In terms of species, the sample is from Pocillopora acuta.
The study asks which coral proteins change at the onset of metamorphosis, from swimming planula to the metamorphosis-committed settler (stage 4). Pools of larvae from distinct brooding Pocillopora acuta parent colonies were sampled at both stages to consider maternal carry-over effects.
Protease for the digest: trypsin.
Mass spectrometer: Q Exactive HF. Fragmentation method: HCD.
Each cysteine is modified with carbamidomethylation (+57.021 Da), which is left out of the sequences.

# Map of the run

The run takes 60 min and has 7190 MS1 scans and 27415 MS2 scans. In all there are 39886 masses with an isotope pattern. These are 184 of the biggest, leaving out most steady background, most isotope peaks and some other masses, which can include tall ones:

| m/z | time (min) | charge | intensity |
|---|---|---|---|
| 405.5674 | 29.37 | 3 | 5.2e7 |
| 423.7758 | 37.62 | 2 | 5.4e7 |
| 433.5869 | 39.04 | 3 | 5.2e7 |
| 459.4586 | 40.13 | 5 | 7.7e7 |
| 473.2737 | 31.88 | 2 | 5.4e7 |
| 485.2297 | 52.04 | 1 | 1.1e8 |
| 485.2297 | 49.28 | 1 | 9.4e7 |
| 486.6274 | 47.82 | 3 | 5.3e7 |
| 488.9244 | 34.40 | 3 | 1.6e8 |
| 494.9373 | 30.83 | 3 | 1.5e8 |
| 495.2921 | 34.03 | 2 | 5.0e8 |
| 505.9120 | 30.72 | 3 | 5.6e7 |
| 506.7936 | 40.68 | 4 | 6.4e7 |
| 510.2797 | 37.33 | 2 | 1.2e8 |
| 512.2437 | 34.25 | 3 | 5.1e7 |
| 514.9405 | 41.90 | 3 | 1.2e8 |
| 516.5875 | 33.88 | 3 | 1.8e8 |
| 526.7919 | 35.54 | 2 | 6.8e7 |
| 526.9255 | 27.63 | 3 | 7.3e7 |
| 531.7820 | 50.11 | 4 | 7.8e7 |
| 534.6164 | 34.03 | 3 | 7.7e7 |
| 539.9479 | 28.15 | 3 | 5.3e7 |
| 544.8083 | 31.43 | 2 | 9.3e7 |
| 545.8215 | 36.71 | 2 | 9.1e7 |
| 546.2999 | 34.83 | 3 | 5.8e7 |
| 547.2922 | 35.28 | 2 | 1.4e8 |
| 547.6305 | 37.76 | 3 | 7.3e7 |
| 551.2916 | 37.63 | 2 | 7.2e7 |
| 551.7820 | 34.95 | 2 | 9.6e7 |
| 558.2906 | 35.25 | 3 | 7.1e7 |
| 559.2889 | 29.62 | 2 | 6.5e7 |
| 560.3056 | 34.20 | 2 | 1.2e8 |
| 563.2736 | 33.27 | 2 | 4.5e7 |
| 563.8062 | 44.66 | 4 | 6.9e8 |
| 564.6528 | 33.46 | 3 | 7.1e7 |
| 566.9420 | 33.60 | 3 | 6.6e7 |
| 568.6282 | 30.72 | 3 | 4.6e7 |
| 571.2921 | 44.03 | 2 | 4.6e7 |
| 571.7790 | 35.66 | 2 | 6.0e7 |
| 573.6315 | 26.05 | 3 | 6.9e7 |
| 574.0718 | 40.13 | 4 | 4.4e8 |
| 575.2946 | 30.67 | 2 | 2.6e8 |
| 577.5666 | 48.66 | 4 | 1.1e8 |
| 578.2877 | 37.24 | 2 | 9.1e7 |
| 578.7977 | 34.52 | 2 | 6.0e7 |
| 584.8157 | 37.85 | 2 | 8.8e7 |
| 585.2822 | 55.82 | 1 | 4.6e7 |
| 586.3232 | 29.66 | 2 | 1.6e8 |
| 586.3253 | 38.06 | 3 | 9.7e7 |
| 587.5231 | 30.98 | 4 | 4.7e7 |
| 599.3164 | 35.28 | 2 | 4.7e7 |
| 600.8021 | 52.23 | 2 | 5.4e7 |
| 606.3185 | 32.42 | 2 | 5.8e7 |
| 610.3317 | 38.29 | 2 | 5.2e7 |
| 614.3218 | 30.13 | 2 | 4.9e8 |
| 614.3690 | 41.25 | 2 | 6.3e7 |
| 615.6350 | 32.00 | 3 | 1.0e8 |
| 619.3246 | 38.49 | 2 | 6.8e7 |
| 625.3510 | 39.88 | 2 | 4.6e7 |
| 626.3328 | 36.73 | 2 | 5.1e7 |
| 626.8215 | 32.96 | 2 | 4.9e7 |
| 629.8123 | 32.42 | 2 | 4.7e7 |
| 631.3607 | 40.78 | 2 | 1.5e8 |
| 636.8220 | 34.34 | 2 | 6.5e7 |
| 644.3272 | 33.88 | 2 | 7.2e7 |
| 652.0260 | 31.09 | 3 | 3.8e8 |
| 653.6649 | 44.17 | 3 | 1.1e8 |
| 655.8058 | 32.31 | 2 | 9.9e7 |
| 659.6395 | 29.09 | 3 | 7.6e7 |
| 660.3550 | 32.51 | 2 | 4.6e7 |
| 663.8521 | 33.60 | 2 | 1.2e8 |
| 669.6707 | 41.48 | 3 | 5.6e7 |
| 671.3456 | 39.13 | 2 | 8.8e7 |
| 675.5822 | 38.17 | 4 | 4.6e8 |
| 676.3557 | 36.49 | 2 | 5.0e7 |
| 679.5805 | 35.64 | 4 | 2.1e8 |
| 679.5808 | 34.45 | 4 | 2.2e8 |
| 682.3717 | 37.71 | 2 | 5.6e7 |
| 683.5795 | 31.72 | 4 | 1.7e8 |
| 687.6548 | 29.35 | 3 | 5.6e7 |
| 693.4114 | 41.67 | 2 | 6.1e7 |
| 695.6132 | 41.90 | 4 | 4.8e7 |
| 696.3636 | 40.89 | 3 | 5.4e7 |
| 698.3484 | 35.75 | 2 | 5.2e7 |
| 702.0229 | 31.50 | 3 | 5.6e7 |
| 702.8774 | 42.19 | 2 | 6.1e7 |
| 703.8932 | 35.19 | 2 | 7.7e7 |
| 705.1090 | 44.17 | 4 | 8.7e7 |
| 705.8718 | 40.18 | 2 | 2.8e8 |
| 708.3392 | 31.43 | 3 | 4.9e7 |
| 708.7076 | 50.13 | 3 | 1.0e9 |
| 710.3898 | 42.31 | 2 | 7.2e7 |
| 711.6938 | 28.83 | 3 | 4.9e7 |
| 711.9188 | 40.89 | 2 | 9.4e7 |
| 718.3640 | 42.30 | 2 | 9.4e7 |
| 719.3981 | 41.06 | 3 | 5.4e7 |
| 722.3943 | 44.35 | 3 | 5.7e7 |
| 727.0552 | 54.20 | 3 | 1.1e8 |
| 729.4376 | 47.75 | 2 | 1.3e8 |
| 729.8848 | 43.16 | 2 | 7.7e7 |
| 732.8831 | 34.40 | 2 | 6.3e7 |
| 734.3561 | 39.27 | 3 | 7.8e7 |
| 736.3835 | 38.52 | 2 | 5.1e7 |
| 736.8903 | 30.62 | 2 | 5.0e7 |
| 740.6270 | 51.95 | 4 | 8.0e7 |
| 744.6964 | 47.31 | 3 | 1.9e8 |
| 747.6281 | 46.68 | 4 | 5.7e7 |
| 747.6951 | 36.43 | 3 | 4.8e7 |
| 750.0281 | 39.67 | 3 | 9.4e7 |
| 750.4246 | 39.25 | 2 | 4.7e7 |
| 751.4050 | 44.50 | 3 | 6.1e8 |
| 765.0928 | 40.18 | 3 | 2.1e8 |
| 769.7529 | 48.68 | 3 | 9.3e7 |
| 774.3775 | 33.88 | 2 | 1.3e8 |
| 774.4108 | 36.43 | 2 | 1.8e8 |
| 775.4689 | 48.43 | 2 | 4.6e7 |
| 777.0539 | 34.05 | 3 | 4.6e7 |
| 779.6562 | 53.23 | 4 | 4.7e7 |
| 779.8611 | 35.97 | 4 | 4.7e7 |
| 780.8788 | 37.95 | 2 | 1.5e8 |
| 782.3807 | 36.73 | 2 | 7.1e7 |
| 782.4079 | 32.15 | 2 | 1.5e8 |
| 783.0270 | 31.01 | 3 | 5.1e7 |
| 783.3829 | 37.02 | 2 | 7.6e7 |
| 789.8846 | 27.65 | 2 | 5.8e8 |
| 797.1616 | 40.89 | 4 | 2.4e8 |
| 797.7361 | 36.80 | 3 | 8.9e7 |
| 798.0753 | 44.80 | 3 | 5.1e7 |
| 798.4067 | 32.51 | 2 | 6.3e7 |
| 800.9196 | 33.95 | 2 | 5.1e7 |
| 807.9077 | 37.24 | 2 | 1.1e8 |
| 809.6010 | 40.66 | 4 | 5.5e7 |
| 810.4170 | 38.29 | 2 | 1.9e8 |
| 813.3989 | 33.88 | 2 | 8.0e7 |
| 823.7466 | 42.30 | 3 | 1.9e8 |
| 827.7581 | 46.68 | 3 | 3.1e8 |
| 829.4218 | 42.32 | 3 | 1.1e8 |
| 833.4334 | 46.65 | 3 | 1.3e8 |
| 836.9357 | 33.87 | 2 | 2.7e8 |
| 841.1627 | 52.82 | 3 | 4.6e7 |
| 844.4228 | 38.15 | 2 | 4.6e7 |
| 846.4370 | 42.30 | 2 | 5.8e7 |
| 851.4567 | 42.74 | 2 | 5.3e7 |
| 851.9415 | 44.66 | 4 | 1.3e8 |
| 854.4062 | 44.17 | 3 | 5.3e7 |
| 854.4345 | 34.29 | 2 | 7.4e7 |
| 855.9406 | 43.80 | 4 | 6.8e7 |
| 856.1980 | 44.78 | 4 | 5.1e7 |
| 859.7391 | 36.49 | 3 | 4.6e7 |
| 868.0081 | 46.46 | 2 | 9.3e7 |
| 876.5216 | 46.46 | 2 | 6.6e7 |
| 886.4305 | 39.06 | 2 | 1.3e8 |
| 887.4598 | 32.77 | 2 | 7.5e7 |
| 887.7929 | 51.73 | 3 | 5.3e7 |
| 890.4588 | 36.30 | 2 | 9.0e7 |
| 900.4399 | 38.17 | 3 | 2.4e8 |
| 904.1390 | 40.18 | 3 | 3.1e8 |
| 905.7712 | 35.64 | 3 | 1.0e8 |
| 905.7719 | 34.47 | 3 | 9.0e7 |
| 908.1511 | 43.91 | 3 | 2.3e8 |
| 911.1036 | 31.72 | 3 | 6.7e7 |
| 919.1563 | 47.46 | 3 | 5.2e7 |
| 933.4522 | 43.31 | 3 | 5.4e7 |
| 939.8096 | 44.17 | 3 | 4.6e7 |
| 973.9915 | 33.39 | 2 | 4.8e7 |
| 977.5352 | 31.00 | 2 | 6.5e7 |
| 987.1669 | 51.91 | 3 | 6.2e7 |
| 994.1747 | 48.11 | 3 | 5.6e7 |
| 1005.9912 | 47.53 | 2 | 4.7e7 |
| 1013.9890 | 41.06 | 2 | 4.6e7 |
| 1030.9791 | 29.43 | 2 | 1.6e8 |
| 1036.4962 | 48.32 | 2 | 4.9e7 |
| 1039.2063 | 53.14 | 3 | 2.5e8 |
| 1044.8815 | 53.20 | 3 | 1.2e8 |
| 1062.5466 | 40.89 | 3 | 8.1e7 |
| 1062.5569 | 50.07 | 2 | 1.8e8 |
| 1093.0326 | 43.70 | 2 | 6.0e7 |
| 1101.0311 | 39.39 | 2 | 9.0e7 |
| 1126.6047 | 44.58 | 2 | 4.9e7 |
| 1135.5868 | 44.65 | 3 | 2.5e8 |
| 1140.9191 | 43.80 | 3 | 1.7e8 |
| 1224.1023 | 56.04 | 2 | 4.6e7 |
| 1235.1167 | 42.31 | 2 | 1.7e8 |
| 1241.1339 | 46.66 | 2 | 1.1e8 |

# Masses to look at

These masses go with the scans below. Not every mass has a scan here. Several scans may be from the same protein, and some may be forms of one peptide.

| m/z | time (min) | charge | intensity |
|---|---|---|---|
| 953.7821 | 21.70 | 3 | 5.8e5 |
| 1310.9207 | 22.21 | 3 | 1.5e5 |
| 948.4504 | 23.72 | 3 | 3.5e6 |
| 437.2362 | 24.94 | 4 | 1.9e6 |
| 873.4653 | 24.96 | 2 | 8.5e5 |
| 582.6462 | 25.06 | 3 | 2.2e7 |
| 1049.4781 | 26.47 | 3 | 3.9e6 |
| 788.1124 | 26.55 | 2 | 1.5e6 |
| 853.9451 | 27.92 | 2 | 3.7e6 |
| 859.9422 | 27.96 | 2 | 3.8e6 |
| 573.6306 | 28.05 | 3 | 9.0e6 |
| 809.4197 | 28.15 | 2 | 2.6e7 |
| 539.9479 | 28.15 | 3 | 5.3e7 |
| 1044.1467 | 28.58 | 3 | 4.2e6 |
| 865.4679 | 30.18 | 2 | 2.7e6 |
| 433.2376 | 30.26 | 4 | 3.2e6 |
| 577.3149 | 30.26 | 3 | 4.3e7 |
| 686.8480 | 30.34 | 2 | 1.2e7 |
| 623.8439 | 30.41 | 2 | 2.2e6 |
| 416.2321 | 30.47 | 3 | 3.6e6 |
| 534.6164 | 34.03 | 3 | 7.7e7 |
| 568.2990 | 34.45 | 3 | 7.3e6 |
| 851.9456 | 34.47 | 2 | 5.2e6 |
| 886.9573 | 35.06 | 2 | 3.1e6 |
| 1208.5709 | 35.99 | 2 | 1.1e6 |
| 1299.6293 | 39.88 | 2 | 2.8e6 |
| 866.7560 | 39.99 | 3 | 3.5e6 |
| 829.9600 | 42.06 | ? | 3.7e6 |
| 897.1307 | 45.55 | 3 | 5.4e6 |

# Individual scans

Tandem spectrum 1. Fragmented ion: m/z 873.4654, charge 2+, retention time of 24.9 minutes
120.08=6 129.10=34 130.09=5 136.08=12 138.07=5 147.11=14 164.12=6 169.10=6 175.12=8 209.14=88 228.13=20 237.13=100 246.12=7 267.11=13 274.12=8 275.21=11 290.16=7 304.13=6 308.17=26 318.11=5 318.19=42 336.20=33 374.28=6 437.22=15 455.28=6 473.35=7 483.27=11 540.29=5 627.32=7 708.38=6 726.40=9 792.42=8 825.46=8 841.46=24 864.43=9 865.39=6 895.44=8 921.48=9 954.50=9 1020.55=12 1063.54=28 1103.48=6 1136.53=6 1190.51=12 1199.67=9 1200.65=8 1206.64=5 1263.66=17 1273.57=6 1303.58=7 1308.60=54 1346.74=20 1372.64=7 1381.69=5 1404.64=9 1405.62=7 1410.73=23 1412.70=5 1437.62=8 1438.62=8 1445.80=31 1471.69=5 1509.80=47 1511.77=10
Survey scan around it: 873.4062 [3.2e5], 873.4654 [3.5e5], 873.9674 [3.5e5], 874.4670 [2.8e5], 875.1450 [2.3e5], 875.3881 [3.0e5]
Candidates:
1. HVVFGSVVEGM(+15.99)DVVKK: 0.99
From: a variant or close relative of Peptidyl-prolyl cis-trans isomerase (pdam_00014263, A0A3M6UIN0, Pocillopora damicornis)
Annotated peaks:
ion	m/z
imm(F)	120.08
y1-H2O	129.10
y1-NH3	130.09
y1	147.11
a2	209.14
b2	237.13
y2	275.21
b3-H2O	318.19
b3	336.20
y3	374.28
a4	455.28
y4	473.35
b4	483.27
b5	540.29
b6	627.32
b7-H2O	708.38
b7	726.40
y7	792.42
b8	825.46
p-CH4SO 2+	841.46
y8	921.48
b9	954.50
y9	1020.55
y11	1206.64
y12	1263.66
b12	1273.57
b13	1372.64
y13	1410.73
y14-CH4SO	1445.80
y14	1509.80

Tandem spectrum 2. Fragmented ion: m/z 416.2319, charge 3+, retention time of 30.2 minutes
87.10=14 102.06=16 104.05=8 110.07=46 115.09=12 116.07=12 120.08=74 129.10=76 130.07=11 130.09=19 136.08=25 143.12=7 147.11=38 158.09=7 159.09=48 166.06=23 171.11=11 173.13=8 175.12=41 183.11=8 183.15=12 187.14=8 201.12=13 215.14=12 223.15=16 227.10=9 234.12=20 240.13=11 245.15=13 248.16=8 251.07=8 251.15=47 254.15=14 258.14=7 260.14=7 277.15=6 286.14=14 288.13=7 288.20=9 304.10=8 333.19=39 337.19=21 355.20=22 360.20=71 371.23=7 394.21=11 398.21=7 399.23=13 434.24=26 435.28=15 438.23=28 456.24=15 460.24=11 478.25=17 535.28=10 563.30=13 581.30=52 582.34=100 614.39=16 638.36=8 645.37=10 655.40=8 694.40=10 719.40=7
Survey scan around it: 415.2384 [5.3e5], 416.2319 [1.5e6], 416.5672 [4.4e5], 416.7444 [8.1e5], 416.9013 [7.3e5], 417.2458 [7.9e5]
Candidates:
1. EKPTPIFTWK: 0.99
From: Sushi, von Willebrand factor type A, EGF and pentraxin domain-containing protein 1-like (PMEA_00012346, A0AAU9WU56, Pocillopora meandrina)
Annotated peaks:
ion	m/z
a1	102.06
imm(F)	120.08
y1-H2O	129.10
y1-NH3	130.09
y1	147.11
imm(W)	159.09
b2-H2O	240.13
b2	258.14
b5 2+	277.15
y2	333.19
b3-H2O	337.19
b3	355.20
y3	434.24
b4-H2O	438.23
b4	456.24
b5-H2O	535.28
y4-H2O	563.30
y4	581.30
y5	694.40

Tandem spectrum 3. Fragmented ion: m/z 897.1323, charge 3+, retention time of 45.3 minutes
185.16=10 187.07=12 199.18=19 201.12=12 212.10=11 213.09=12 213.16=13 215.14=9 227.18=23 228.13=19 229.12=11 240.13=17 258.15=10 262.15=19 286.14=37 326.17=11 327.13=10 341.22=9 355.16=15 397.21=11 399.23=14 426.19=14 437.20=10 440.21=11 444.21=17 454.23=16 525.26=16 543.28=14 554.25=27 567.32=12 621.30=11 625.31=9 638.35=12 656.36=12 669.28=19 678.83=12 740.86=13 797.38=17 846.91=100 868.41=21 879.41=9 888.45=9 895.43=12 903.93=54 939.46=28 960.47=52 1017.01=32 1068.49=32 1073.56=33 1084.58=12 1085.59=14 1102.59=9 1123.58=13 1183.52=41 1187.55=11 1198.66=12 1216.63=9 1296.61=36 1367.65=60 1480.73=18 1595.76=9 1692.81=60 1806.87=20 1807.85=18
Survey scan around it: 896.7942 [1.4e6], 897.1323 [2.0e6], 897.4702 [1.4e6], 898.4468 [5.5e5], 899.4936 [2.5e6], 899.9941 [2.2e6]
Candidates: no peptide assigned

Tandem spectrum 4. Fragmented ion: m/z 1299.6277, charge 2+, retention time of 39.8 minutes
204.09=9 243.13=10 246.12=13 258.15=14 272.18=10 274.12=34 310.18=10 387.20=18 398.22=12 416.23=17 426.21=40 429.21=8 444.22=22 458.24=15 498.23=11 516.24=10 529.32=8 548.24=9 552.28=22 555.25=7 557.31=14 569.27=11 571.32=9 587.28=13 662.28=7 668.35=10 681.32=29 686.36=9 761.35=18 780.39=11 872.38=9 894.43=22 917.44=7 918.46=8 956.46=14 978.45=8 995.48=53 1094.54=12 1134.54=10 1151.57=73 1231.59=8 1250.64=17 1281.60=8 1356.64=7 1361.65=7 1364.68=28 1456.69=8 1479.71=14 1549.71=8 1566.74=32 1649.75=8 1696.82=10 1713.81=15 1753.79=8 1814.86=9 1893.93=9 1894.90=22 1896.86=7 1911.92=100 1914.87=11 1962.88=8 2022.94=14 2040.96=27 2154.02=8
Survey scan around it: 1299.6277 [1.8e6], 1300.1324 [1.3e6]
Candidates:
1. AVSWIEPTFSDNVGVTNVENQYK at M+1: 0.99
From: Sushi, von Willebrand factor type A, EGF and pentraxin domain-containing protein 1-like (PMEA_00012346, A0AAU9WU56, Pocillopora meandrina)
Annotated peaks:
ion	m/z
IE internal	243.13
SW-CO internal	246.12
b3	258.15
SW internal	274.12
y2	310.18
SWI internal	387.20
a4	416.23
b4-H2O	426.21
WIE internal	429.21
b4	444.22
SWIE internal	516.24
a5	529.32
PTFSD internal	548.24
y4	552.28
b5	557.31
PTFSDN internal	662.28
b6-H2O	668.35
y5	681.32
b6	686.36
y6	780.39
y7	894.43
y17 2+	956.46
y8-NH3	978.45
y8	995.48
y9	1094.54
y10-NH3	1134.54
y10	1151.57
y11	1250.64
y12	1364.68
y13	1479.71
y14-NH3	1549.71
y14	1566.74
y15	1713.81
y16	1814.86
y17-NH3	1894.90
y17	1911.92
y18-H2O	2022.94
y18	2040.96
y19	2154.02

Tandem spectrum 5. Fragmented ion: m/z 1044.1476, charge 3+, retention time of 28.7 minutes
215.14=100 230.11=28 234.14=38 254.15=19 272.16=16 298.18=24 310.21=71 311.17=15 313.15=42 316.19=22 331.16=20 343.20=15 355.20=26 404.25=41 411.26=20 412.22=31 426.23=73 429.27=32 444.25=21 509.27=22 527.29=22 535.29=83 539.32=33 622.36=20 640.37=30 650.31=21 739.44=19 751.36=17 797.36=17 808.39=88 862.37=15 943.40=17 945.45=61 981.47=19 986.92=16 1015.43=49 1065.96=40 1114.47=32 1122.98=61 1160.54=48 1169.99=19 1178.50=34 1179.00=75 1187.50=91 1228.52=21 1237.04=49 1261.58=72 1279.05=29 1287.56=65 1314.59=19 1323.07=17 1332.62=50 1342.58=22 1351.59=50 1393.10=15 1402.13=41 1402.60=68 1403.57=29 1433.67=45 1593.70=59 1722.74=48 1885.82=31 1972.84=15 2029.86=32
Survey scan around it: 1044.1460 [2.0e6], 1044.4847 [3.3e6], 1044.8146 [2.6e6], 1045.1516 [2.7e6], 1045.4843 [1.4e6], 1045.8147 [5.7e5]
Candidates:
1. LTITGATVENTGSYECTATNTHGTDMGLSK: 0.99
From: Sushi, von Willebrand factor type A, EGF and pentraxin domain-containing protein 1-like (PMEA_00012346, A0AAU9WU56, Pocillopora meandrina)
Annotated peaks:
ion	m/z
b2	215.14
TGA internal	230.11
y2	234.14
ITG-H2O internal	254.15
ITG internal	272.16
TIT-H2O internal	298.18
b3-H2O	310.21
TIT internal	316.19
TGAT internal	331.16
ITGA internal	343.20
y4	404.25
b4-H2O	411.26
b4	429.27
y5	535.29
b6-H2O	539.32
b7-H2O	640.37
y7	751.36
y15 2+	797.36
y8	808.39
y17 2+	943.40
y9	945.45
y18 2+	986.92
y19 2+	1015.43
y20 2+	1065.96
y21-NH3 2+	1114.47
y21 2+	1122.98
y11	1160.54
y22-H2O 2+	1178.50
y22-NH3 2+	1179.00
y22 2+	1187.50
y23-NH3 2+	1228.52
y23 2+	1237.04
y12	1261.58
y24-NH3 2+	1279.05
y24 2+	1287.56
y25 2+	1323.07
y13	1332.62
y26-H2O 2+	1342.58
y26 2+	1351.59
y27-H2O 2+	1393.10
y14	1433.67
y15	1593.70
y16	1722.74
y17	1885.82
y18	1972.84
y19	2029.86

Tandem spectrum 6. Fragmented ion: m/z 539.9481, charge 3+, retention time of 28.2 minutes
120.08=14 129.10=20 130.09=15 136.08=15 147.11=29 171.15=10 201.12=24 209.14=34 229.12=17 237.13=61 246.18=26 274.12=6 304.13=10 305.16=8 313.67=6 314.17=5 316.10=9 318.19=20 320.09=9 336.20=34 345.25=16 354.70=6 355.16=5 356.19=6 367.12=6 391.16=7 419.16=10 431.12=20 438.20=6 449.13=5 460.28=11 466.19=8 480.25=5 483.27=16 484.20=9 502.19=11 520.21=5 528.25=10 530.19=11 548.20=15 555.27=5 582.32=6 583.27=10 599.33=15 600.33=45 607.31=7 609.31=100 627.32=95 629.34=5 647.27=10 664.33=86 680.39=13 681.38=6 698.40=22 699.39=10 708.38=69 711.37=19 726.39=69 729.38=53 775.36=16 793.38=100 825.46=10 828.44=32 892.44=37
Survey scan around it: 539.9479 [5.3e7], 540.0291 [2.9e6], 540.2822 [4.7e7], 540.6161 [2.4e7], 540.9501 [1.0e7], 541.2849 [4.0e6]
Relative to scan 1, the neutral mass is about 128.09 Da lighter. Shared peaks include that scan's b2, b3, b4, b6, b7, b8 and y1. Shifted by that mass: that scan's y3 to 246.18 (y2 here), y4 to 345.25 (y3 here), y7 to 664.33 (y6 here), y8 to 793.38 (y7 here), y9 to 892.44 (y8 here).
Candidates:
1. HVVFGSVVEGM(+15.99)DVVK: 0.99
From: a variant or close relative of Peptidyl-prolyl cis-trans isomerase (pdam_00014263, A0A3M6UIN0, Pocillopora damicornis)
Annotated peaks:
ion	m/z
imm(F)	120.08
y1-H2O	129.10
y1-NH3	130.09
y1	147.11
VE-CO internal	201.12
a2	209.14
VE internal	229.12
b2	237.13
y2	246.18
b6-H2O 2+	305.16
DVV internal	314.17
b3-H2O	318.19
GM(+15.99)D internal	320.09
b3	336.20
y3	345.25
b7-H2O 2+	354.70
GM(+15.99)DV internal	419.16
EGM(+15.99)D internal	449.13
y4	460.28
b4	483.27
a6	599.33
y6-CH4SO	600.33
y5	607.31
b6-H2O	609.31
b6	627.32
y6	664.33
a7	698.40
b7-H2O	708.38
b7	726.39
y7-CH4SO	729.38
y7-H2O	775.36
y7	793.38
b8	825.46
y8-CH4SO	828.44
y8	892.44

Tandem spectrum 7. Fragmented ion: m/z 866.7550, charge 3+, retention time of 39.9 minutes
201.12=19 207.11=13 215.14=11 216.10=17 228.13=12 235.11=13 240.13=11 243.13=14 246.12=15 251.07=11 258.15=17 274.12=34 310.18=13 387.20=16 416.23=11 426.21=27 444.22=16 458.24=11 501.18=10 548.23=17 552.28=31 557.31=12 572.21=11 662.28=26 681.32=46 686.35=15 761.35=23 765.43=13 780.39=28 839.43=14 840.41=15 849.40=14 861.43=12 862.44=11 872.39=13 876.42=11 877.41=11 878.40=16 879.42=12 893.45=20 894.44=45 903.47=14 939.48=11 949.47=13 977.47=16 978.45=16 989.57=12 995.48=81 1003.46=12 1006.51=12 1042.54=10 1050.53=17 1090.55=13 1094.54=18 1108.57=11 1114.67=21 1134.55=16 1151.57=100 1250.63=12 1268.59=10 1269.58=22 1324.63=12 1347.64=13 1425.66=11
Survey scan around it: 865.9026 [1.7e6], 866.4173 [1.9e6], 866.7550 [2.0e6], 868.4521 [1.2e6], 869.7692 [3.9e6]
Candidates:
1. AVSWIEPTFSDNVGVTNVENQYK at M+1: 0.95
From: Sushi, von Willebrand factor type A, EGF and pentraxin domain-containing protein 1-like (PMEA_00012346, A0AAU9WU56, Pocillopora meandrina)
Annotated peaks:
ion	m/z
VT internal	201.12
FS-CO internal	207.11
IE-CO internal	215.14
TN internal	216.10
FS internal	235.11
b3-H2O	240.13
IE internal	243.13
SW-CO internal	246.12
b3	258.15
SW internal	274.12
y2	310.18
SWI internal	387.20
a4	416.23
b4-H2O	426.21
b4	444.22
PTFSD internal	548.23
y4	552.28
b5	557.31
PTFSDN internal	662.28
y5	681.32
b6	686.35
y6	780.39
y7-H2O	876.42
y7-NH3	877.41
y7	894.44
y8-H2O	977.47
y8-NH3	978.45
y8	995.48
y9	1094.54
y10-NH3	1134.55
y10	1151.57
y11	1250.63
b12	1347.64

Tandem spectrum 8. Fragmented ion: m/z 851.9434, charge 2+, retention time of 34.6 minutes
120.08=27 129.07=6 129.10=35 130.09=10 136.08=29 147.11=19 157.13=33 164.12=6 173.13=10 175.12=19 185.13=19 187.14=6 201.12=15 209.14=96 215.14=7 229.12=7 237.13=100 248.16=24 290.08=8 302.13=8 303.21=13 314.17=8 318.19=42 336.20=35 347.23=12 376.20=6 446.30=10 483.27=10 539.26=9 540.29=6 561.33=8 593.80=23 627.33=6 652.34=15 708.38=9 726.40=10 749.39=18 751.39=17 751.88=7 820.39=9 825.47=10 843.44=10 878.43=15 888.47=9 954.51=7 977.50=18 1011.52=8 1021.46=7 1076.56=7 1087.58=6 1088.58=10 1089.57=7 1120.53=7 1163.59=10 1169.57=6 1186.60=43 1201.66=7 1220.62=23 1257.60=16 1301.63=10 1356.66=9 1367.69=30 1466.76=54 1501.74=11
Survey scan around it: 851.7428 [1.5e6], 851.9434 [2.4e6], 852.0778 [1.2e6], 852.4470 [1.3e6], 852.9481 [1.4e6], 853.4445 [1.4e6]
Candidates:
1. HVVFGSVVEGMDVVTK: 0.99
From: Peptidyl-prolyl cis-trans isomerase (pdam_00014263, A0A3M6UIN0, Pocillopora damicornis)
Annotated peaks:
ion	m/z
imm(F)	120.08
y1-H2O	129.10
y1-NH3	130.09
y1	147.11
VT-CO internal	173.13
VT internal	201.12
a2	209.14
VE internal	229.12
b2	237.13
y2	248.16
DVV internal	314.17
b3-H2O	318.19
b3	336.20
y3	347.23
y4	446.30
b4	483.27
b5	540.29
y5	561.33
b6	627.33
b7-H2O	708.38
b7	726.40
y7	749.39
b8	825.47
p-NH3 2+	843.44
y8	878.43
b9	954.51
y9	977.50
b10	1011.52
y10	1076.56
y11	1163.59
y12	1220.62
b12	1257.60
b13	1356.66
y13	1367.69
y14	1466.76

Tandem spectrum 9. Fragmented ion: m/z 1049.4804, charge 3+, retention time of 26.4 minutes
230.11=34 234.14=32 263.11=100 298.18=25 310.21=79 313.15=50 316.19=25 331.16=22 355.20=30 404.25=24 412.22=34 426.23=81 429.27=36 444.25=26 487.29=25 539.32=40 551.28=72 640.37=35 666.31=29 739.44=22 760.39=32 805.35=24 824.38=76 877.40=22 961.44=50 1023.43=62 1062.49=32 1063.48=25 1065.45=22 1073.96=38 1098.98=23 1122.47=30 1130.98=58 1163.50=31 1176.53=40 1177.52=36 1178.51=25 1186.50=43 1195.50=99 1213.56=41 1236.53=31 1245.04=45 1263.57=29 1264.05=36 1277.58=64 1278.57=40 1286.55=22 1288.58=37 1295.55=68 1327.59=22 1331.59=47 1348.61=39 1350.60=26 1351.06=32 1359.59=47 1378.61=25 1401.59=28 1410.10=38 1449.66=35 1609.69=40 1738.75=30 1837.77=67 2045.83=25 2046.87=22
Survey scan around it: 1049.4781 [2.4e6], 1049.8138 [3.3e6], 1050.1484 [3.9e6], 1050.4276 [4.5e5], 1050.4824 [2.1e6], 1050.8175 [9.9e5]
Against scan 5, the neutral mass is about 16.00 Da heavier. Shared peaks include scan 5's b4, y2 and y4. Shifted by that mass: that scan's y5 to 551.28, y8 to 824.38, y9 to 961.44, y11 to 1176.53, y12 to 1277.58.
Candidates:
1. LTITGATVENTGSYECTATNTHGTDM(+15.99)GLSK: 0.99
From: Sushi, von Willebrand factor type A, EGF and pentraxin domain-containing protein 1-like (PMEA_00012346, A0AAU9WU56, Pocillopora meandrina)
Annotated peaks:
ion	m/z
TGA internal	230.11
y2	234.14
TIT-H2O internal	298.18
b3-H2O	310.21
TIT internal	316.19
TGAT internal	331.16
y4	404.25
b4	429.27
y5-CH4SO	487.29
b6-H2O	539.32
y5	551.28
b7-H2O	640.37
y6	666.31
b8-H2O	739.44
y8-CH4SO	760.39
y15 2+	805.35
y8	824.38
y9	961.44
y19 2+	1023.43
y10	1062.49
y20-NH3 2+	1065.45
y20 2+	1073.96
y21-CH4SO 2+	1098.98
y21-NH3 2+	1122.47
y21 2+	1130.98
y22-CH4SO 2+	1163.50
y11	1176.53
y22-H2O 2+	1186.50
y22 2+	1195.50
y23-NH3 2+	1236.53
y23 2+	1245.04
y12	1277.58
y24-H2O 2+	1286.55
y24 2+	1295.55
y26-CH4SO 2+	1327.59
y13-NH3	1331.59
y13	1348.61
y26-NH3 2+	1351.06
y26 2+	1359.59
y27-NH3 2+	1401.59
y27 2+	1410.10
y14	1449.66
y15	1609.69
y16	1738.75

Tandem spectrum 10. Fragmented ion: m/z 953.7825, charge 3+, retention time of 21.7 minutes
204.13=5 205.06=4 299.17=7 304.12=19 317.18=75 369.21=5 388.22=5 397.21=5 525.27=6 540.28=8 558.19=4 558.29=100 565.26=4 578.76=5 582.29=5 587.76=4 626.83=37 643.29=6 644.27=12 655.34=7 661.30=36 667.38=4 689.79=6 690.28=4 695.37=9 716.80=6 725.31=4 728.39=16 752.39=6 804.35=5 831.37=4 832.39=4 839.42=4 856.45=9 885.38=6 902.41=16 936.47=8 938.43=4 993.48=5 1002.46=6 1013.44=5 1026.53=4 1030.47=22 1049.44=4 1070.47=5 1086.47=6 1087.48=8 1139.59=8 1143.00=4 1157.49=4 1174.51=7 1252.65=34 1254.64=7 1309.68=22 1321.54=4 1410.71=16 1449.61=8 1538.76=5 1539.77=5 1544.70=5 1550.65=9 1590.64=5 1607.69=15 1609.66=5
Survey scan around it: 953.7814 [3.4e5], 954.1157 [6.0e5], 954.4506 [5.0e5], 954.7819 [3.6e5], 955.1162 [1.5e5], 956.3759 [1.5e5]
Candidates:
1. QGFRGDP(+15.99)GAQGSM(+15.99)GATGP(+15.99)P(+15.99)GIQGLP(+15.99)GAP(+15.99)GK: 0.75
From: Uncharacterized protein (PMEA_00014103, A0AAU9WZH1, Pocillopora meandrina), if the peptide is right
Annotated peaks:
ion	m/z
y2	204.13
M(+15.99)G internal	205.06
y3-H2O	299.17
y3	317.18
y4	388.22
P(+15.99)P(+15.99)GI internal	397.21
P(+15.99)P(+15.99)GIQ internal	525.27
y6	558.29
b12-H2O 2+	578.76
P(+15.99)P(+15.99)GIQG internal	582.29
b12 2+	587.76
y13 2+	626.83
b6-H2O	643.29
b6-NH3	644.27
y14 2+	655.34
b6	661.30
b14 2+	689.79
b15-NH3 2+	716.80
b15 2+	725.31
y8	728.39
b17 2+	804.35
b8	831.37
y9-NH3	839.42
y9	856.45
b9-NH3	885.38
b9	902.41
b21 2+	1002.46
b10-NH3	1013.44
b10	1030.47
b11-NH3	1070.47
b23-NH3 2+	1086.47
b11	1087.48
y12	1139.59
b24-NH3 2+	1143.00
b12-NH3	1157.49
b12	1174.51
y13	1252.65
y14	1309.68
b13	1321.54
y15	1410.71
b15	1449.61
y17	1538.76
y17 isotope	1539.77
b16	1550.65
b17-NH3	1590.64
b17	1607.69

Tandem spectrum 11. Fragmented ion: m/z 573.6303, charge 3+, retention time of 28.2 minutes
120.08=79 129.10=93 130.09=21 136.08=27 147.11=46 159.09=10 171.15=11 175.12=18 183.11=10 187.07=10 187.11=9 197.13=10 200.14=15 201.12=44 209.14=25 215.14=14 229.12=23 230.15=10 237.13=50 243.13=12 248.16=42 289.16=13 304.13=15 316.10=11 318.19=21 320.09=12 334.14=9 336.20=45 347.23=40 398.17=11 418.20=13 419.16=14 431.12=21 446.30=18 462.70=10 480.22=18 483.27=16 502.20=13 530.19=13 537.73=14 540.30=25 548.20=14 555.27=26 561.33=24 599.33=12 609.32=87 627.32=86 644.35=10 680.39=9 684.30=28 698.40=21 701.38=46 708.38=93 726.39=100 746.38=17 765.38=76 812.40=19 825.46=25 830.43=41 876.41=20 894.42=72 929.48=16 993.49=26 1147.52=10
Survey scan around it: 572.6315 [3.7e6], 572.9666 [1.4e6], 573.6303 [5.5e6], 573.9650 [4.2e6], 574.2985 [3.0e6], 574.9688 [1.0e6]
Against scan 8, this peptide measures about 16.00 Da heavier. Shared peaks include scan 8's b6, b7, b8, y1, y2, y3, y4 and y5. Moved by the same mass: that scan's y7 to 765.38, y8 to 894.42, y9 to 993.49.
Candidates:
1. HVVFGSVVEGM(+15.99)DVVTK: 0.99
From: Peptidyl-prolyl cis-trans isomerase (pdam_00014263, A0A3M6UIN0, Pocillopora damicornis)
Annotated peaks:
ion	m/z
imm(F)	120.08
y1-H2O	129.10
y1-NH3	130.09
y1	147.11
VT-H2O internal	183.11
EG internal	187.07
SV internal	187.11
VT internal	201.12
a2	209.14
y4-NH3 2+	215.14
VE internal	229.12
y2-H2O	230.15
b2	237.13
y2	248.16
b3-H2O	318.19
GM(+15.99)D internal	320.09
b3	336.20
y3	347.23
GM(+15.99)DV internal	419.16
y4	446.30
b4	483.27
b5	540.30
y5	561.33
a6	599.33
b6-H2O	609.32
b6	627.32
y7-CH4SO	701.38
b7-H2O	708.38
b7	726.39
y7	765.38
b8	825.46
y8-CH4SO	830.43
y8-H2O	876.41
y8	894.42
y9	993.49

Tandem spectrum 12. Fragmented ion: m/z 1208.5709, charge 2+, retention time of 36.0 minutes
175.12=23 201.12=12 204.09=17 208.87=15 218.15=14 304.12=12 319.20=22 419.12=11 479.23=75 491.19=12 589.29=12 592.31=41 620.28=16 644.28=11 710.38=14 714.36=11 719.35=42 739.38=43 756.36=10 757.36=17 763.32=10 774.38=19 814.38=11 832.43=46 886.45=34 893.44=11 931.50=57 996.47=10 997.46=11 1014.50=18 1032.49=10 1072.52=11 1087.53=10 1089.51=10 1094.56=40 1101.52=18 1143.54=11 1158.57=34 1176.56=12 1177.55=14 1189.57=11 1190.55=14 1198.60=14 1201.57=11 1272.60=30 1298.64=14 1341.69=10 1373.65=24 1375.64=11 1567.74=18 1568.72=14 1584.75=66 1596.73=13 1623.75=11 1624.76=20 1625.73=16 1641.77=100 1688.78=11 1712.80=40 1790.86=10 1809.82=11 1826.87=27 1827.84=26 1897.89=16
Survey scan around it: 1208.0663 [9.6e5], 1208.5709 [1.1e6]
Candidates:
1. GILSM(+15.99)ANAGPNTNGSQFFICTAK at M+1: 0.99
From: Peptidyl-prolyl cis-trans isomerase (pdam_00014263, A0A3M6UIN0, Pocillopora damicornis)
Annotated peaks:
ion	m/z
y2-NH3	201.12
y2	218.15
y3	319.20
y4	479.23
b6	589.29
y5	592.31
b8-CH4SO	710.38
y6	739.38
b8-H2O	756.36
b8-NH3	757.36
b8	774.38
b9-NH3	814.38
y7	886.45
y8	1014.50
y9	1101.52
b12	1143.54
y10	1158.57
y11	1272.60
y12	1373.65
y14-NH3	1567.74
y14	1584.75
y15-H2O	1623.75
y15-NH3	1624.76
y15	1641.77
y16	1712.80
y17-NH3	1809.82
y17	1826.87
y18	1897.89

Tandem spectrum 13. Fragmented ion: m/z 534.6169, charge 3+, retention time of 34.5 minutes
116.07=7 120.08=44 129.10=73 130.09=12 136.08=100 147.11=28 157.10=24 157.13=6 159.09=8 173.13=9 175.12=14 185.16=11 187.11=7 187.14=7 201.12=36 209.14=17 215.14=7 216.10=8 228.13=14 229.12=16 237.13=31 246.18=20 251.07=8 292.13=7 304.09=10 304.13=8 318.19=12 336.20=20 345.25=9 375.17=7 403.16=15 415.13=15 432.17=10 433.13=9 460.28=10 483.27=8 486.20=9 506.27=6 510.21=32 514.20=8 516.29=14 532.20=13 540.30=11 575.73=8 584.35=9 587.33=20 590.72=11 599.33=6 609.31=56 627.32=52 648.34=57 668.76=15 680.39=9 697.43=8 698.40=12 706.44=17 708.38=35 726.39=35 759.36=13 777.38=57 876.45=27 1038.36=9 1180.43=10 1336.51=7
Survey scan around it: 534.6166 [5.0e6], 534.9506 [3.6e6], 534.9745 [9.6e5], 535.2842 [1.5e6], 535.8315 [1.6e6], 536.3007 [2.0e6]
Against scan 6, this peptide measures about 15.99 Da lighter. The peaks in common include scan 6's b3, b4, b6, b7, y1, y2, y3 and y4. Moved by the same mass: scan 6's y6 to 648.34, y7 to 777.38, y8 to 876.45.
Candidates:
1. HVVFGSVVEGMDVVK: 0.99
From: a variant or close relative of Peptidyl-prolyl cis-trans isomerase (pdam_00014263, A0A3M6UIN0, Pocillopora damicornis)
Annotated peaks:
ion	m/z
imm(F)	120.08
y1-H2O	129.10
y1-NH3	130.09
y1	147.11
y3 2+	173.13
SV internal	187.11
VE-CO internal	201.12
a2	209.14
VE internal	229.12
b2	237.13
y2	246.18
FGS internal	292.13
GMD internal	304.09
b3-H2O	318.19
b3	336.20
y3	345.25
GMDV internal	403.16
y4	460.28
b4	483.27
b10 2+	506.27
b5	540.30
a6	599.33
b6-H2O	609.31
b6	627.32
y6	648.34
a7	698.40
b7-H2O	708.38
b7	726.39
y7	777.38
y8	876.45

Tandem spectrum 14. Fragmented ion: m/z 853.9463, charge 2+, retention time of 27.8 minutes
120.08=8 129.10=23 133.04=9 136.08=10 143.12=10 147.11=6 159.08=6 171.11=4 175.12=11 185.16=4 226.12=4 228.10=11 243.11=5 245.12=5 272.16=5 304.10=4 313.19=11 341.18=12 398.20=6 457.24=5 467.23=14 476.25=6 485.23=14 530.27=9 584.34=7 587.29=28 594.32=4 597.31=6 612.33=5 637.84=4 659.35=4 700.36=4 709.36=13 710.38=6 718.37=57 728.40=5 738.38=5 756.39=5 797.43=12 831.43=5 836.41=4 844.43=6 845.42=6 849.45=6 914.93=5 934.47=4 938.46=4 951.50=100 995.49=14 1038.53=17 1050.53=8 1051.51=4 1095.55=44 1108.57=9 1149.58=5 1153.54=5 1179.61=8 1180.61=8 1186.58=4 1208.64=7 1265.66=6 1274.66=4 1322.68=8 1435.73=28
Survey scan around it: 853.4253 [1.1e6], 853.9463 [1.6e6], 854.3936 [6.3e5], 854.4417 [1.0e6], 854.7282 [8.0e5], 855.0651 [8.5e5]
Candidates:
1. TGLP(+15.99)GGLGSPGPIGPSGNR: 0.90
From: Uncharacterized protein (PMEA_00014103, A0AAU9WZH1, Pocillopora meandrina)
Annotated peaks:
ion	m/z
GL-CO internal	143.12
b2	159.08
GL internal	171.11
y1	175.12
P(+15.99)GG internal	228.10
b3	272.16
GLP(+15.99)G internal	341.18
P(+15.99)GGLG internal	398.20
y10 2+	476.25
P(+15.99)GGLGS internal	485.23
y5	530.27
a7	584.34
y6	587.29
b7-H2O	594.32
b7	612.33
y16-H2O 2+	709.36
y16 2+	718.37
a9	728.40
b9-H2O	738.38
b9	756.39
y8	797.43
p-NH3 2+	845.42
y10-NH3	934.47
y10	951.50
y11	1038.53
y12	1095.55
y13	1208.64
y14	1265.66
b15	1274.66
y15	1322.68
y16	1435.73

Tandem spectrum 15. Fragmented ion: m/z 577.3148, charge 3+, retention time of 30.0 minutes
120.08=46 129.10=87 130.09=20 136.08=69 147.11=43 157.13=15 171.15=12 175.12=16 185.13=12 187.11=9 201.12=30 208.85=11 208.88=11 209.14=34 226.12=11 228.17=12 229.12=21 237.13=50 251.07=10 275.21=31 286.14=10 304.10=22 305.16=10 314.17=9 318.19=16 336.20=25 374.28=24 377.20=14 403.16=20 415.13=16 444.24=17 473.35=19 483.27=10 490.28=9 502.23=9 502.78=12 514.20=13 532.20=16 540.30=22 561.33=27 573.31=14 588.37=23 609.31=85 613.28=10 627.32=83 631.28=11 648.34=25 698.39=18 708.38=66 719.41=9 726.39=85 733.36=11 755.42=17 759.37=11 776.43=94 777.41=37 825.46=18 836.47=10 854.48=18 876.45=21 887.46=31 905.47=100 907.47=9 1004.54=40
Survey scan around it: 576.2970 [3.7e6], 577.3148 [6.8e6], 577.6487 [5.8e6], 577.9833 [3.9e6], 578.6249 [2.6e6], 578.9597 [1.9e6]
Against scan 1, the neutral mass is about 15.99 Da lighter. Shared peaks include that scan's b5, b6, b7, b8, y1, y2, y3 and y4. Moved by the same mass: scan 1's y7 to 776.43, y8 to 905.47, y9 to 1004.54.
Candidates:
1. HVVFGSVVEGMDVVKK: 0.99
From: a variant or close relative of Peptidyl-prolyl cis-trans isomerase (pdam_00014263, A0A3M6UIN0, Pocillopora damicornis)
Annotated peaks:
ion	m/z
imm(F)	120.08
y1-H2O	129.10
y1-NH3	130.09
y1	147.11
SV internal	187.11
VE-CO internal	201.12
a2	209.14
VK internal	228.17
VE internal	229.12
b2	237.13
y2	275.21
VEG internal	286.14
b6-H2O 2+	305.16
b6 2+	314.17
b3-H2O	318.19
b3	336.20
y3	374.28
GMDV internal	403.16
y8-H2O 2+	444.24
y4	473.35
b4	483.27
y9 2+	502.78
b5	540.30
y5	588.37
b6-H2O	609.31
b6	627.32
a7	698.39
b7-H2O	708.38
y6	719.41
b7	726.39
y7	776.43
b8	825.46
y8-H2O	887.46
y8	905.47
y9	1004.54

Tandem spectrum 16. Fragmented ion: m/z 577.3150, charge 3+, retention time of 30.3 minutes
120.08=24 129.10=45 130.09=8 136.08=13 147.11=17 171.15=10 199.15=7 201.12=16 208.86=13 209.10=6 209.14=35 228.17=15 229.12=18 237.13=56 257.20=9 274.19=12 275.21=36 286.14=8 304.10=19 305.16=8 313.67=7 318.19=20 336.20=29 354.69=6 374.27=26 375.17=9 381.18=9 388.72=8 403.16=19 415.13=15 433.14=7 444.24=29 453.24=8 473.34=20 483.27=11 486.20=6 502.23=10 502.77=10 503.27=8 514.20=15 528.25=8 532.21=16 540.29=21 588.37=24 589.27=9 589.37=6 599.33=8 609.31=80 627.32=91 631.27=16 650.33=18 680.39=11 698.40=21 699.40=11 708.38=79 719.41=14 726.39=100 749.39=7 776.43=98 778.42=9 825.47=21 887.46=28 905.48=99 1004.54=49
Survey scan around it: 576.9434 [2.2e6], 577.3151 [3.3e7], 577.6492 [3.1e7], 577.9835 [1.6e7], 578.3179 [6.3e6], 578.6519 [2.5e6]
The same precursor as scan 15 and at about the same time. Recurring here: that scan's y3, y4, y5, y6, y7, y8, y9 and y9 2+.
Candidates:
1. HVVFGSVVEGMDVVKK: 0.99
From: a variant or close relative of Peptidyl-prolyl cis-trans isomerase (pdam_00014263, A0A3M6UIN0, Pocillopora damicornis)
Annotated peaks:
ion	m/z
imm(F)	120.08
y1-H2O	129.10
y1-NH3	130.09
y1	147.11
VV-CO internal	171.15
VV internal	199.15
VE-CO internal	201.12
a2	209.14
VK internal	228.17
VE internal	229.12
b2	237.13
y2-H2O	257.20
y2	275.21
VEG internal	286.14
GMD internal	304.10
b6-H2O 2+	305.16
b3-H2O	318.19
b3	336.20
b7-H2O 2+	354.69
y3	374.27
y7 2+	388.72
GMDV internal	403.16
EGMD internal	433.14
y8-H2O 2+	444.24
y8 2+	453.24
y4	473.34
b4	483.27
y9 2+	502.77
b5	540.29
y5	588.37
a6	599.33
b6-H2O	609.31
b6	627.32
b7-H2O	708.38
y6	719.41
b7	726.39
y7	776.43
b8	825.47
y8-H2O	887.46
y8	905.48
y9	1004.54

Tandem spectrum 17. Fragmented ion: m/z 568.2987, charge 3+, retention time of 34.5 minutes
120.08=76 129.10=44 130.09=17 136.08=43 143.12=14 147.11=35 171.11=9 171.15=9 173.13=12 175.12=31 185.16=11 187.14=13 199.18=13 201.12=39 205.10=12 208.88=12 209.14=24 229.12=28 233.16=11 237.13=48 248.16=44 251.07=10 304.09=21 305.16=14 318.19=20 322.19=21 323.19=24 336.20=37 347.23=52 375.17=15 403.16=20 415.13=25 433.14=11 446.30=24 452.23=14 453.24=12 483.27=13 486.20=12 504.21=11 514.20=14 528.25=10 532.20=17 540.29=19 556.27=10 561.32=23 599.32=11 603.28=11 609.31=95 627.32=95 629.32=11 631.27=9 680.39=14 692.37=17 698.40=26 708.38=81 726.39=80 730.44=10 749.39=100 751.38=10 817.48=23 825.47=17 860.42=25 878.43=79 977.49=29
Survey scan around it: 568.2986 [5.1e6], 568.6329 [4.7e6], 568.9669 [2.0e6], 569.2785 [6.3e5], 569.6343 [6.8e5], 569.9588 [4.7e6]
Same neutral mass as scan 8, in a different charge state and at about the same time. The peaks in common include scan 8's y1, y2, y3, y4, y5, y7, y8 and y9.
Candidates:
1. HVVFGSVVEGMDVVTK: 0.99
From: Peptidyl-prolyl cis-trans isomerase (pdam_00014263, A0A3M6UIN0, Pocillopora damicornis)
Annotated peaks:
ion	m/z
imm(F)	120.08
y1-H2O	129.10
y1-NH3	130.09
y1	147.11
VT-CO internal	173.13
VT internal	201.12
FG internal	205.10
a2	209.14
VE internal	229.12
b2	237.13
y2	248.16
b6-H2O 2+	305.16
b3-H2O	318.19
b3	336.20
y3	347.23
GMDV internal	403.16
EGMD internal	433.14
y4	446.30
b4	483.27
b5	540.29
y5	561.32
b6-H2O	609.31
b6	627.32
y6	692.37
a7	698.40
b7-H2O	708.38
b7	726.39
y7	749.39
b8	825.47
y8-H2O	860.42
y8	878.43
y9	977.49

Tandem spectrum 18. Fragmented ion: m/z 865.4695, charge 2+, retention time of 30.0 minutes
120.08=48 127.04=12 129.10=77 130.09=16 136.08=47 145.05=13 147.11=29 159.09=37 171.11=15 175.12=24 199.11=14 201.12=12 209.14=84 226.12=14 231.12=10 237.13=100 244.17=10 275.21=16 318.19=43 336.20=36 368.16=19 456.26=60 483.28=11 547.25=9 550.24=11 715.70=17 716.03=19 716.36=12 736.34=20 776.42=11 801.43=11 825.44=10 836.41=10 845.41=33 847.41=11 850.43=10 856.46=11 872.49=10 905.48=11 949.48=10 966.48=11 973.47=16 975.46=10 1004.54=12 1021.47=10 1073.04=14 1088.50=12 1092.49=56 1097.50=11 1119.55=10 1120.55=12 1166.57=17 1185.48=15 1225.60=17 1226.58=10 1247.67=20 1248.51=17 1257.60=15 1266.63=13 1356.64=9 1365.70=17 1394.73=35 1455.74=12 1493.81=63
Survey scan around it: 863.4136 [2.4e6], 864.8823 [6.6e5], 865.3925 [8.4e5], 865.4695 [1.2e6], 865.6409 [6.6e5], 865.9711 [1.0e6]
Same neutral mass as scan 16, at another charge and at about the same time. Recurring here: scan 16's b2, b3, b4, y1, y2, y8 and y9.
Candidates:
1. HVVFGSVVEGMDVVKK: 0.99
From: a variant or close relative of Peptidyl-prolyl cis-trans isomerase (pdam_00014263, A0A3M6UIN0, Pocillopora damicornis)
Annotated peaks:
ion	m/z
imm(F)	120.08
y1-H2O	129.10
y1-NH3	130.09
y1	147.11
a2	209.14
b2	237.13
y2	275.21
b3-H2O	318.19
b3	336.20
b4	483.28
p-H2O 2+	856.46
y8	905.48
y9	1004.54
y12	1247.67
b12	1257.60
y13	1394.73
b14	1455.74
y14	1493.81

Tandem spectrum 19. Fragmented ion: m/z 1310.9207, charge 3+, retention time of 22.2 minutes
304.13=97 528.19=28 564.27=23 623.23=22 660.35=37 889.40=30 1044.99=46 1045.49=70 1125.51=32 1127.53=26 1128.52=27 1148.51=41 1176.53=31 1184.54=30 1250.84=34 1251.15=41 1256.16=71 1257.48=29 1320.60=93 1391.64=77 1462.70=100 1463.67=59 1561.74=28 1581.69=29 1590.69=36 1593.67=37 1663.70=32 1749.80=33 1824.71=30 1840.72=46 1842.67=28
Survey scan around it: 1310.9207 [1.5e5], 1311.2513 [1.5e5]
Candidates:
1. DTYQDKPQQTDCISCPNGASTVAAGSSSLNDCGAKPK at M+2: 0.65
2. DTYQDKPQQTDCISCPN(+0.98)GASTVAAGSSSLNDCGAKPK at M+1: 0.25
Deamidation and a 13C precursor both add about 1 Da.
From: Sushi, von Willebrand factor type A, EGF and pentraxin domain-containing protein 1-like (PMEA_00012346, A0AAU9WU56, Pocillopora meandrina)
Annotated peaks for the first candidate:
ion	m/z
b5	623.23
y6	660.35
y8	889.40
y22 2+	1044.99
y22 2+ isotope	1045.49
y13	1320.60
y14	1391.64
y15	1462.70
y16	1561.74
b13	1593.67
b14-NH3	1663.70
y18	1749.80
b15	1840.72

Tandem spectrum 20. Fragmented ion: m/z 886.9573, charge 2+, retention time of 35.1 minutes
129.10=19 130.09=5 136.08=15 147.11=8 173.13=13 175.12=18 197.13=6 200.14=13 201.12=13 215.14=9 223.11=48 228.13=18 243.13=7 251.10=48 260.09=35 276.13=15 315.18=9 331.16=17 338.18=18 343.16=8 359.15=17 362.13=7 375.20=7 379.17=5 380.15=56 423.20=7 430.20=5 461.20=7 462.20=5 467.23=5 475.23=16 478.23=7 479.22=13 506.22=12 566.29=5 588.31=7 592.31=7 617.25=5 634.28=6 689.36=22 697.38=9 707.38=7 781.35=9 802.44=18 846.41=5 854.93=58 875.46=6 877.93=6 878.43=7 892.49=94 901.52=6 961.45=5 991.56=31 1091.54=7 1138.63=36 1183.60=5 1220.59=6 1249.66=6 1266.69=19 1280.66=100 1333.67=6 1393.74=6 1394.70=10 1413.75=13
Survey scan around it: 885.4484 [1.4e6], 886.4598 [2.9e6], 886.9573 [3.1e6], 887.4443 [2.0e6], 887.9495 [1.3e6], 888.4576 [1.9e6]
Candidates:
1. SGDVFQFVPTKVEYR at M+1: 0.99
From: Sushi, von Willebrand factor type A, EGF and pentraxin domain-containing protein 1-like (PMEA_00012346, A0AAU9WU56, Pocillopora meandrina)
Annotated peaks:
ion	m/z
imm(Y)	136.08
y1	175.12
b3	260.09
a4	331.16
y2	338.18
b4	359.15
VFQ internal	375.20
FQF internal	423.20
y3	467.23
a5	478.23
b5	506.22
y4	566.29
b6-NH3	617.25
b6	634.28
y11 2+	707.38
b7	781.35
y7-NH3	875.46
p-NH3 2+	877.93
y7	892.49
y8	991.56
y9	1138.63
y10-NH3	1249.66
y10	1266.69
y11	1413.75

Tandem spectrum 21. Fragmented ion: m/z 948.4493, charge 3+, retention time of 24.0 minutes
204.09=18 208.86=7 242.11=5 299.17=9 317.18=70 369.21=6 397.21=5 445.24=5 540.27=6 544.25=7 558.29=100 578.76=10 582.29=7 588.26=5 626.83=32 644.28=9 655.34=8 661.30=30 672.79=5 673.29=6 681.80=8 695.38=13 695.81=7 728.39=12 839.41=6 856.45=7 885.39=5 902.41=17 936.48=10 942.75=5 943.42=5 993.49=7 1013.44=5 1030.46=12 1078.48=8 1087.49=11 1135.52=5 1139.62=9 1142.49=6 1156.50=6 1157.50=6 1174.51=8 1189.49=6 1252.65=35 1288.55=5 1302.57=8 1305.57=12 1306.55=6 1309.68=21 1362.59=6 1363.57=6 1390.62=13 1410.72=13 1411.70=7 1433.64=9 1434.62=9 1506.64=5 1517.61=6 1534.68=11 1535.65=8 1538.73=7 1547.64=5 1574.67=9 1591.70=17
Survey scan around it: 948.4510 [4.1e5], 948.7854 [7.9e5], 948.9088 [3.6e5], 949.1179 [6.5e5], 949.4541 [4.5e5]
Candidates:
1. QGFRGDP(+15.99)GAQGSMGATGP(+15.99)P(+15.99)GIQGLP(+15.99)GAP(+15.99)GK: 0.70
From: Uncharacterized protein (PMEA_00014103, A0AAU9WZH1, Pocillopora meandrina), if the peptide is right
Annotated peaks:
ion	m/z
P(+15.99)GA internal	242.11
y3-H2O	299.17
y3	317.18
P(+15.99)P(+15.99)GI internal	397.21
y5	445.24
b11 2+	544.25
y6	558.29
b12-H2O 2+	578.76
P(+15.99)P(+15.99)GIQG internal	582.29
y13 2+	626.83
b6-NH3	644.28
y14 2+	655.34
b6	661.30
b14-H2O 2+	672.79
b14-NH3 2+	673.29
b14 2+	681.80
y8	728.39
y9	856.45
b9-NH3	885.39
b9	902.41
b10-NH3	1013.44
b10	1030.46
b23-NH3 2+	1078.48
b11	1087.49
y12	1139.62
b12-H2O	1156.50
b12-NH3	1157.50
b12	1174.51
y13	1252.65
b13-NH3	1288.55
b13	1305.57
y14	1309.68
b14	1362.59
y15	1410.72
b15	1433.64
b16	1534.68
b17-NH3	1574.67
b17	1591.70

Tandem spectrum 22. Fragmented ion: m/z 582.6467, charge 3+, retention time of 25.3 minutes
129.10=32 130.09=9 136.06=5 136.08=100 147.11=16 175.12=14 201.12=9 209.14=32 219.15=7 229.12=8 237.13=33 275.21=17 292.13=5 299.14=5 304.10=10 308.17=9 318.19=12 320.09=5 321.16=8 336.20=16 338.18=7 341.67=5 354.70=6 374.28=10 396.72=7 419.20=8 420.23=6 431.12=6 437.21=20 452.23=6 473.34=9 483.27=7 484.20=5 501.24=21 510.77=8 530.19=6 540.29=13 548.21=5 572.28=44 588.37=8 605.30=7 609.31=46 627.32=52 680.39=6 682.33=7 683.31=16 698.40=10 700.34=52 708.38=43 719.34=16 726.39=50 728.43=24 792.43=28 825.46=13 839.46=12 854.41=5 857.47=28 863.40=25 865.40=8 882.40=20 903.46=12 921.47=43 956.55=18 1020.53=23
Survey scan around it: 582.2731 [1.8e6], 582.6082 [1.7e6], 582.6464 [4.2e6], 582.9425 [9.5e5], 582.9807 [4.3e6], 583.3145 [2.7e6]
The same neutral mass as scan 1, in a different charge state and at about the same time. The peaks in common include scan 1's b8, y1, y2, y3, y4, y7, y8 and y9.
Candidates:
1. HVVFGSVVEGM(+15.99)DVVKK: 0.99
From: a variant or close relative of Peptidyl-prolyl cis-trans isomerase (pdam_00014263, A0A3M6UIN0, Pocillopora damicornis)
Annotated peaks:
ion	m/z
y1-H2O	129.10
y1-NH3	130.09
y1	147.11
VE-CO internal	201.12
a2	209.14
VE internal	229.12
b2	237.13
y2	275.21
FGS internal	292.13
b3-H2O	318.19
GM(+15.99)D internal	320.09
b3	336.20
b7-H2O 2+	354.70
y3	374.28
y7 2+	396.72
y8-H2O 2+	452.23
y4	473.34
b4	483.27
y9 2+	510.77
b5	540.29
y5	588.37
b6-H2O	609.31
b6	627.32
a7	698.40
b7-H2O	708.38
b7	726.39
y7-CH4SO	728.43
y7	792.43
b8	825.46
y8-CH4SO	857.47
y8-H2O	903.46
y8	921.47
y9-CH4SO	956.55
y9	1020.53

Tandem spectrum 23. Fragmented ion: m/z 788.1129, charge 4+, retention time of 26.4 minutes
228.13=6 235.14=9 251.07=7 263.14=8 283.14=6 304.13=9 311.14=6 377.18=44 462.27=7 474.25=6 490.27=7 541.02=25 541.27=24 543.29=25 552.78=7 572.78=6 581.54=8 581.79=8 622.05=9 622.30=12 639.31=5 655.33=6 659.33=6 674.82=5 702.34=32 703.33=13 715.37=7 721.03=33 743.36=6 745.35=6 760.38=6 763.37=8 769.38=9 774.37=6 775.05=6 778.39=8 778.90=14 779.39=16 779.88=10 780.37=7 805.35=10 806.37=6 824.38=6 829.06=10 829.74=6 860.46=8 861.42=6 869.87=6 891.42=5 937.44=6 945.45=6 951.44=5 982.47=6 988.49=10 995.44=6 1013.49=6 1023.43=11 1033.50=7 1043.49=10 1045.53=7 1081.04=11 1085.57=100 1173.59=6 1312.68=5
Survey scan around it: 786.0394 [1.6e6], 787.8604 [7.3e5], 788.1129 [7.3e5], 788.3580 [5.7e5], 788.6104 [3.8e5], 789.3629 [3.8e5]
Candidates:
1. LTITGATVENTGSYECTATNTHGTDM(+15.99)GLSK at M+3: 0.55
From: Sushi, von Willebrand factor type A, EGF and pentraxin domain-containing protein 1-like (PMEA_00012346, A0AAU9WU56, Pocillopora meandrina), if the peptide is right
Annotated peaks:
ion	m/z
y13 2+	674.82
y15 2+	805.35
y8-H2O	806.37
y8	824.38
y16 2+	869.87
y19 2+	1023.43

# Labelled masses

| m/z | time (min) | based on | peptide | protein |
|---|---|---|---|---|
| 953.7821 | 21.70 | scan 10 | QGFRGDP(+15.99)GAQGSM(+15.99)GATGP(+15.99)P(+15.99)GIQGLP(+15.99)GAP(+15.99)GK (uncertain) | Uncharacterized protein (A0AAU9WZH1), if the peptide is right |
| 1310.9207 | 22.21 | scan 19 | DTYQDKPQQTDCISCPNGASTVAAGSSSLNDCGAKPK at M+2 (uncertain) | Sushi, von Willebrand factor type A, EGF and pentraxin domain-containing protein 1-like (A0AAU9WU56) |
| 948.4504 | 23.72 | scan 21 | QGFRGDP(+15.99)GAQGSMGATGP(+15.99)P(+15.99)GIQGLP(+15.99)GAP(+15.99)GK (uncertain) | Uncharacterized protein (A0AAU9WZH1), if the peptide is right |
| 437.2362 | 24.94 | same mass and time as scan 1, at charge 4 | HVVFGSVVEGM(+15.99)DVVKK | a variant or close relative of Peptidyl-prolyl cis-trans isomerase (A0A3M6UIN0) |
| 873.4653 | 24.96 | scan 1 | HVVFGSVVEGM(+15.99)DVVKK | a variant or close relative of Peptidyl-prolyl cis-trans isomerase (A0A3M6UIN0) |
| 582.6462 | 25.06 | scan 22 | HVVFGSVVEGM(+15.99)DVVKK | a variant or close relative of Peptidyl-prolyl cis-trans isomerase (A0A3M6UIN0) |
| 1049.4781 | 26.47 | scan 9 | LTITGATVENTGSYECTATNTHGTDM(+15.99)GLSK | Sushi, von Willebrand factor type A, EGF and pentraxin domain-containing protein 1-like (A0AAU9WU56) |
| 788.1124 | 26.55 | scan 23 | LTITGATVENTGSYECTATNTHGTDM(+15.99)GLSK at M+3 (uncertain) | Sushi, von Willebrand factor type A, EGF and pentraxin domain-containing protein 1-like (A0AAU9WU56), if the peptide is right |
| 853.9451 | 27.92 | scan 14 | TGLP(+15.99)GGLGSPGPIGPSGNR | Uncharacterized protein (A0AAU9WZH1) |
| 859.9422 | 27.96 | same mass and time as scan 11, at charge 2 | HVVFGSVVEGM(+15.99)DVVTK | Peptidyl-prolyl cis-trans isomerase (A0A3M6UIN0) |
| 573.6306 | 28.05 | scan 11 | HVVFGSVVEGM(+15.99)DVVTK | Peptidyl-prolyl cis-trans isomerase (A0A3M6UIN0) |
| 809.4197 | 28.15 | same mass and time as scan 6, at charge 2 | HVVFGSVVEGM(+15.99)DVVK | a variant or close relative of Peptidyl-prolyl cis-trans isomerase (A0A3M6UIN0) |
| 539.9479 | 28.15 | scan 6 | HVVFGSVVEGM(+15.99)DVVK | a variant or close relative of Peptidyl-prolyl cis-trans isomerase (A0A3M6UIN0) |
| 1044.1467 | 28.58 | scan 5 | LTITGATVENTGSYECTATNTHGTDMGLSK | Sushi, von Willebrand factor type A, EGF and pentraxin domain-containing protein 1-like (A0AAU9WU56) |
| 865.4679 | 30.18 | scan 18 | HVVFGSVVEGMDVVKK | a variant or close relative of Peptidyl-prolyl cis-trans isomerase (A0A3M6UIN0) |
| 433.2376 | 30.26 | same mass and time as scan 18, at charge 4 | HVVFGSVVEGMDVVKK | a variant or close relative of Peptidyl-prolyl cis-trans isomerase (A0A3M6UIN0) |
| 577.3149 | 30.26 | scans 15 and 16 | HVVFGSVVEGMDVVKK | a variant or close relative of Peptidyl-prolyl cis-trans isomerase (A0A3M6UIN0) |
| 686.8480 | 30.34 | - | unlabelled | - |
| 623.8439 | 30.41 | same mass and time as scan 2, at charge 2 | EKPTPIFTWK | Sushi, von Willebrand factor type A, EGF and pentraxin domain-containing protein 1-like (A0AAU9WU56) |
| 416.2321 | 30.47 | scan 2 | EKPTPIFTWK | Sushi, von Willebrand factor type A, EGF and pentraxin domain-containing protein 1-like (A0AAU9WU56) |
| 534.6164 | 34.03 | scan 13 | HVVFGSVVEGMDVVK | a variant or close relative of Peptidyl-prolyl cis-trans isomerase (A0A3M6UIN0) |
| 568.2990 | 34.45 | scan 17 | HVVFGSVVEGMDVVTK | Peptidyl-prolyl cis-trans isomerase (A0A3M6UIN0) |
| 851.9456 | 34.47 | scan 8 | HVVFGSVVEGMDVVTK | Peptidyl-prolyl cis-trans isomerase (A0A3M6UIN0) |
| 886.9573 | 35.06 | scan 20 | SGDVFQFVPTKVEYR at M+1 | Sushi, von Willebrand factor type A, EGF and pentraxin domain-containing protein 1-like (A0AAU9WU56) |
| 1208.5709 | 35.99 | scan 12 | GILSM(+15.99)ANAGPNTNGSQFFICTAK at M+1 | Peptidyl-prolyl cis-trans isomerase (A0A3M6UIN0) |
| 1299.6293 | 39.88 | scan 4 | AVSWIEPTFSDNVGVTNVENQYK at M+1 | Sushi, von Willebrand factor type A, EGF and pentraxin domain-containing protein 1-like (A0AAU9WU56) |
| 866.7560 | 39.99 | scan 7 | AVSWIEPTFSDNVGVTNVENQYK at M+1 | Sushi, von Willebrand factor type A, EGF and pentraxin domain-containing protein 1-like (A0AAU9WU56) |
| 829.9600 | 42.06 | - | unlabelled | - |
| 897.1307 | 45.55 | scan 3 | unlabelled | - |

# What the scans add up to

- Scans 1, 6, 8, 11, 12, 13, 15, 16, 17, 18 and 22: 4 peptides of Peptidyl-prolyl cis-trans isomerase (pdam_00014263, A0A3M6UIN0, Pocillopora damicornis) or of its close relatives.
- Scans 2, 4, 5, 7, 9, 19 and 20: 5 peptides of Sushi, von Willebrand factor type A, EGF and pentraxin domain-containing protein 1-like (PMEA_00012346, A0AAU9WU56, Pocillopora meandrina). These scans cover residues 508-545, 733-769, 793-802 and 832-861 of its 876 residues. Scan 23 may belong here too.